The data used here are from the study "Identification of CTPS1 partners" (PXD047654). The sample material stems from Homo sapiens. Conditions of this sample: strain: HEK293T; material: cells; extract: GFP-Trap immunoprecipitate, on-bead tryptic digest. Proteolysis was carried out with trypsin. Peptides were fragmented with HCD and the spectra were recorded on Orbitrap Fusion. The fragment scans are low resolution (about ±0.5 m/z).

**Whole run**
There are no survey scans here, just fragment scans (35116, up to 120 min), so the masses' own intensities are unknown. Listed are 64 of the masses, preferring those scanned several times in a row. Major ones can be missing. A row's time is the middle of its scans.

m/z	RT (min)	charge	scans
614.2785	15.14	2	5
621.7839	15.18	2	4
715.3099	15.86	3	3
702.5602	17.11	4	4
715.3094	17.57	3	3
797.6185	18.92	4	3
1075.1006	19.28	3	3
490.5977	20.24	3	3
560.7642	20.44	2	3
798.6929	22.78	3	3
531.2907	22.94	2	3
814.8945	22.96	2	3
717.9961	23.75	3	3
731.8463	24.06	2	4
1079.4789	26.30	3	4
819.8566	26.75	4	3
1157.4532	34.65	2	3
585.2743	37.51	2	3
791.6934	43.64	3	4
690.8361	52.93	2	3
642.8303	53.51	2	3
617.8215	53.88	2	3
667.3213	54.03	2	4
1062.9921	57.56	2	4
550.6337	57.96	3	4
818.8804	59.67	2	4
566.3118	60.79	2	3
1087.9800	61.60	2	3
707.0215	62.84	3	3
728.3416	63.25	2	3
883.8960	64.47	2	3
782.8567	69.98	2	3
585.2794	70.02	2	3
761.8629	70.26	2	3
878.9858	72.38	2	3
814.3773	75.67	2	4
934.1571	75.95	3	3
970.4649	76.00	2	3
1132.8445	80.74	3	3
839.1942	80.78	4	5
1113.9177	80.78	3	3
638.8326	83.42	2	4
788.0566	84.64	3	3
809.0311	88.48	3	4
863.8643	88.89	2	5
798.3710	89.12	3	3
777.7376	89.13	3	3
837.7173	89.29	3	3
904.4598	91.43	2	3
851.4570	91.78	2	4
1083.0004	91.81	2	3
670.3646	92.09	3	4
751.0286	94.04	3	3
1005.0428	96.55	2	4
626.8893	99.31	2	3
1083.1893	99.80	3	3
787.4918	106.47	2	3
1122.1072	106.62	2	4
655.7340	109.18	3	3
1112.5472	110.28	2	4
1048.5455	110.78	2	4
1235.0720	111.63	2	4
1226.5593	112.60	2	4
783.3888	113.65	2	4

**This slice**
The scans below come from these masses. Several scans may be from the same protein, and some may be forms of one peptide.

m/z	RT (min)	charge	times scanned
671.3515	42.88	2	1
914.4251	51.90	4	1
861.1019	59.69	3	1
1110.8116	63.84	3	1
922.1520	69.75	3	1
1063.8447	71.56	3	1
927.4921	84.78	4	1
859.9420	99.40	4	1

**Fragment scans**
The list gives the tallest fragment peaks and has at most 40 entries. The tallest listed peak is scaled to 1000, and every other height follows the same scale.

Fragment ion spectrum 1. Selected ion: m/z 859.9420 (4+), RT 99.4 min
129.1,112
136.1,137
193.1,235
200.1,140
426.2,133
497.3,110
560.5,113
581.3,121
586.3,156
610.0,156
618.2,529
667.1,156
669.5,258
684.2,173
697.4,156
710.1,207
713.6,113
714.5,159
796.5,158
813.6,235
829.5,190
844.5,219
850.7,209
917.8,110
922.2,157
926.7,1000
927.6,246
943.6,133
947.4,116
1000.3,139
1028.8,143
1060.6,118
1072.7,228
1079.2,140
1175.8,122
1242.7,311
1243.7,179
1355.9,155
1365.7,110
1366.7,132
Proposed sequence: GYPGDYTKGVEITGFPEAQALGLEVFHAGTALK
Posterior probability: 90%
From: Trifunctional purine biosynthetic protein adenosine-3 (GART, P22102)
Peaks accounted for: imm Y = 136.1; a2 = 193.1; y6 = 560.5; y18+++ = 618.2; y19+++ = 667.1; y7 = 697.4; y16++ = 813.6; y8 = 844.5; y18++ = 926.7; y9 = 943.6; y19++ = 1000.3; y20++ = 1028.8; y10 = 1072.7; y21++ = 1079.2; y12 = 1242.7; y12 isotope = 1243.7; y13 = 1355.9

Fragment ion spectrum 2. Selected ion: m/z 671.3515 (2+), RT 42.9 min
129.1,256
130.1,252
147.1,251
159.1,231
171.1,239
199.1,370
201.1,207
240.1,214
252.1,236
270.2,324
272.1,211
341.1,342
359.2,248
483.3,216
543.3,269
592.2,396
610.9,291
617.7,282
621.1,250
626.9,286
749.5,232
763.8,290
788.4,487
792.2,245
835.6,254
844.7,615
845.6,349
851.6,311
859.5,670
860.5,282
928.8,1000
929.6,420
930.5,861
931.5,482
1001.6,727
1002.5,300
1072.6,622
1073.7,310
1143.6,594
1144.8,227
Proposed sequence: TPAAAAAMNLASPR
Posterior probability: 99%
From: Serine/arginine repetitive matrix protein 2 (SRRM2, Q9UQ35)
Peaks accounted for: a2 = 171.1; b2 = 199.1; b3-H2O = 252.1; b3 = 270.2; y2 = 272.1; b4 = 341.1; y3 = 359.2; b6 = 483.3; y5 = 543.3; y13++ = 621.1; y7 = 788.4; y8 = 859.5; y8 isotope = 860.5; y9 = 930.5; y9 isotope = 931.5; y10 = 1001.6; y10 isotope = 1002.5; y11 = 1072.6; y11 isotope = 1073.7; y12 = 1143.6; y12 isotope = 1144.8

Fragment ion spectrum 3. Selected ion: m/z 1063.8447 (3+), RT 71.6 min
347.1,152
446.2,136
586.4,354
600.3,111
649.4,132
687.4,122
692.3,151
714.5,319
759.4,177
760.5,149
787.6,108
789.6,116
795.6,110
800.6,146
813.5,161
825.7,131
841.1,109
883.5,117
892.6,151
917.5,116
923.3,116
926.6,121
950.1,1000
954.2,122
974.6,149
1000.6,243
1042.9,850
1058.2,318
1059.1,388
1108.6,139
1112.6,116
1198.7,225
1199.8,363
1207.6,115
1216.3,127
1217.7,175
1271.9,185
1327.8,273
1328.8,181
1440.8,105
Proposed sequence: GIFLGDQWRDSAWGTSDHSVSQPIM(+15.99)VQR
Posterior probability: 60%
From: Pumilio homolog 1 (PUM1, Q14671), if the peptide is right
Peaks accounted for: y11++ = 649.4; b7-NH3 = 714.5; y6 = 759.4; b14++ = 795.6; b8 = 917.5; y8 = 974.6; precursor-H2O+++ = 1058.2; y19++ or b19++ = 1059.1; b20++ = 1108.6; b22++ = 1216.3

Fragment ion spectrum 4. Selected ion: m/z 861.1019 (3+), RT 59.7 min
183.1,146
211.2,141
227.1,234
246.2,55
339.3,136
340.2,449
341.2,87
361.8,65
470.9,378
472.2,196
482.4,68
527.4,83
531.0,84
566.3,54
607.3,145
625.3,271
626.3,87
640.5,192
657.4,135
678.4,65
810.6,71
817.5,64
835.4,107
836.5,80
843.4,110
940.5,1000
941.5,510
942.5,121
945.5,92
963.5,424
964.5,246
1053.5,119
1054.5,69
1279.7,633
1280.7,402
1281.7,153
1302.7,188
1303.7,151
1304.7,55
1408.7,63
Proposed sequence: GHTVTEPIQPLEPELPGEGQPEAR
Posterior probability: 99%
From: DNA-directed RNA polymerase I subunit RPA34 (POLR1G, O15446)
Peaks accounted for: y2 = 246.2; b7++ = 361.8; y9++ = 470.9; y4 = 472.2; b9++ = 482.4; y10++ = 527.4; b10++ = 531.0; b6-H2O = 607.3; b6 = 625.3; b6 isotope = 626.3; y12++ = 640.5; y6 = 657.4; b8-H2O = 817.5; b8 = 835.4; y8 = 843.4; y9 = 940.5; y9 isotope = 941.5; b9-H2O = 945.5; b9 = 963.5; b9 isotope = 964.5; y10 = 1053.5; y10 isotope = 1054.5; y12 = 1279.7; y12 isotope = 1280.7; b12 = 1302.7; b12 isotope = 1303.7; y13 = 1408.7

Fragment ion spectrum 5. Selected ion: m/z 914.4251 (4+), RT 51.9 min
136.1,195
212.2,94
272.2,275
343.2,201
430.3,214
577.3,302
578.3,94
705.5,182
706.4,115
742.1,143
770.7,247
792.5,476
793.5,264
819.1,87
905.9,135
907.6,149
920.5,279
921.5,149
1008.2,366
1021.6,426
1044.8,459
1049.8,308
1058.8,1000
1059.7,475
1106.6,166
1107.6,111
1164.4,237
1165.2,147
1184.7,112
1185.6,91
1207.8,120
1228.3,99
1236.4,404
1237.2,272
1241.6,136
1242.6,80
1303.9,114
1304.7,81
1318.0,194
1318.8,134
Proposed sequence: GPANGFR(+14.02)GGYDGYRPSFSNTPNSGYTQSQFSAPR
Posterior probability: 60%
Runners-up: GPANGFRGGYDGYR(+14.02)PSFSNTPNSGYTQSQFSAPR, 10%
Localization is not certain.
From: Caprin-1 (CAPRIN1, Q14444), if the peptide is right
Peaks accounted for (best match): imm Y = 136.1; y2 = 272.2; y3 = 343.2; y4 = 430.3; y5 = 577.3; y5 isotope = 578.3; y6 = 705.5; b14++ = 742.1; y14++ or b22-H2O+++ = 770.7; y7 = 792.5; y7 isotope = 793.5; b17++ = 907.6; y8 = 920.5; b19++ = 1008.2; y9 = 1021.6; b20-H2O++ = 1049.8; b20++ = 1058.8; b11 = 1106.6; b11 isotope = 1107.6; b22++ = 1164.4; y10 = 1184.7; y10 isotope = 1185.6; b23++ = 1207.8; b24++ = 1236.4; y11 = 1241.6; y11 isotope = 1242.6; b25++ = 1318.0

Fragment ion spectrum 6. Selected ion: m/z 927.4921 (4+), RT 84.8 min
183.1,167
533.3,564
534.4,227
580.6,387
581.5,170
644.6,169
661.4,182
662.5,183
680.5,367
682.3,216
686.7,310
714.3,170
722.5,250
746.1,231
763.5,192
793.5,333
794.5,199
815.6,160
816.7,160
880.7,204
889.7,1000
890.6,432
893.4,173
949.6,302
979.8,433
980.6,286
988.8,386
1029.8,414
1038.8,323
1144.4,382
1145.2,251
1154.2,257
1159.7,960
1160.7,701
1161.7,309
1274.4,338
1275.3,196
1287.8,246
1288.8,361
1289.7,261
Proposed sequence: KN(+0.98)QQLKEPEAAGPVGTEPTVETLEPLGVLFPSTTK
Posterior probability: 30%
Runners-up: KNQ(+0.98)QLKEPEAAGPVGTEPTVETLEPLGVLFPSTTK, 25%; KNQQ(+0.98)LKEPEAAGPVGTEPTVETLEPLGVLFPSTTK, 20%
Localization is not certain.
From: DNA-directed RNA polymerase I subunit RPA34 (POLR1G, O15446), if the peptide is right
Peaks accounted for (best match): y5 = 533.3; y5 isotope = 534.4; y11++ = 580.6; y6 = 680.5; y7 = 793.5; y7 isotope = 794.5; y15++ or b16-H2O++ = 816.7; b17++ = 889.7; y9 = 949.6; b19++ = 988.8; y19++ = 1029.8; b20++ = 1038.8; y11 = 1159.7; y11 isotope = 1160.7; b24++ = 1274.4; y12 = 1288.8; y12 isotope = 1289.7

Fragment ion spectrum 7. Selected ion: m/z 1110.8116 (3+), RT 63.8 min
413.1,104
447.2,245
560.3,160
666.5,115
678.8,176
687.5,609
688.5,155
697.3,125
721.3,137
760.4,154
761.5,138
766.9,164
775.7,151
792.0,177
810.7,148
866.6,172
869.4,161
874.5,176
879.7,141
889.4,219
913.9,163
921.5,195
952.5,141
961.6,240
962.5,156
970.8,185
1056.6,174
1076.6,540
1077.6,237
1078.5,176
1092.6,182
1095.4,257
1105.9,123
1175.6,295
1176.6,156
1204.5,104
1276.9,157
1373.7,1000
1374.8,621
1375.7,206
Proposed sequence: SGM(+15.99)S(+79.97)PEQSRFQSDSSSYPTVDSNSLLGQSR
Posterior probability: 50%
Runners-up: S(+79.97)GM(+15.99)SPEQSRFQSDSSSYPTVDSNSLLGQSR, 15%; SGM(+15.99)SPEQS(+79.97)RFQSDSSSYPTVDSNSLLGQSR, 5%
Localization is not certain.
From: Serine/arginine repetitive matrix protein 2 (SRRM2, Q9UQ35), if the peptide is right
Peaks accounted for (best match): y4 = 447.2; y5 = 560.3; b11++ = 666.5; y13++ = 687.5; y7 = 760.4; y8 = 874.5; y9 = 961.6; y9 isotope = 962.5; b17-NH3++ or b17-H2O++ = 970.8; y10 = 1076.6; y10 isotope = 1077.6; y11 = 1175.6; y11 isotope = 1176.6; y13 = 1373.7; y13 isotope = 1374.8

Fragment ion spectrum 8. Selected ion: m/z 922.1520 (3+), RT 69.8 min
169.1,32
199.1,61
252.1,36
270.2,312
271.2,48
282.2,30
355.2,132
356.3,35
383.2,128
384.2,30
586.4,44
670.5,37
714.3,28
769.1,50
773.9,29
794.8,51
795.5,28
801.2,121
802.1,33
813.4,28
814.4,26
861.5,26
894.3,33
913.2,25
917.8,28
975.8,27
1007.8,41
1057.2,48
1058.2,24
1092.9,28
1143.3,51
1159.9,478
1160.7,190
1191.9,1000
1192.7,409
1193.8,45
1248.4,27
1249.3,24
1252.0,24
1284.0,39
Proposed sequence: TPAIPTAVNLADSRTPAAAAAM(+15.99)NLASPR
Posterior probability: 90%
From: Serine/arginine repetitive matrix protein 2 (SRRM2, Q9UQ35)
Peaks accounted for: b2 = 199.1; b3-H2O = 252.1; b3 = 270.2; a4 = 355.2; b4 = 383.2; b4 isotope = 384.2; y14-H2O++ = 670.5; y16++ = 801.2; y18++ = 894.3; y20++ = 1007.8; y21++ = 1057.2; y22++ = 1092.9; y23++ = 1143.3; y12 or b24-NH3++ = 1159.9; y24++ = 1191.9; y25++ = 1248.4; y26++ = 1284.0

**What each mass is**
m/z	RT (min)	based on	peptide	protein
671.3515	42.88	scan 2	TPAAAAAMNLASPR	SRRM2
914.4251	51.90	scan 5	GPANGFR(+14.02)GGYDGYRPSFSNTPNSGYTQSQFSAPR (uncertain)	CAPRIN1, if the peptide is right
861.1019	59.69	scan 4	GHTVTEPIQPLEPELPGEGQPEAR	POLR1G
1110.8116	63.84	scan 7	SGM(+15.99)S(+79.97)PEQSRFQSDSSSYPTVDSNSLLGQSR (uncertain)	SRRM2, if the peptide is right
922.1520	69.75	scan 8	TPAIPTAVNLADSRTPAAAAAM(+15.99)NLASPR	SRRM2
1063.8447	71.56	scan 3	GIFLGDQWRDSAWGTSDHSVSQPIM(+15.99)VQR (uncertain)	PUM1, if the peptide is right
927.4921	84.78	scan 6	KN(+0.98)QQLKEPEAAGPVGTEPTVETLEPLGVLFPSTTK (only a guess)	POLR1G, if the peptide is right
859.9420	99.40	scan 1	GYPGDYTKGVEITGFPEAQALGLEVFHAGTALK	GART

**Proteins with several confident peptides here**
- Scans 2 and 8: 2 peptides of Serine/arginine repetitive matrix protein 2 (SRRM2, Q9UQ35). These scans cover residues 2247-2274 of its 2752 residues. Scan 7 may belong here too.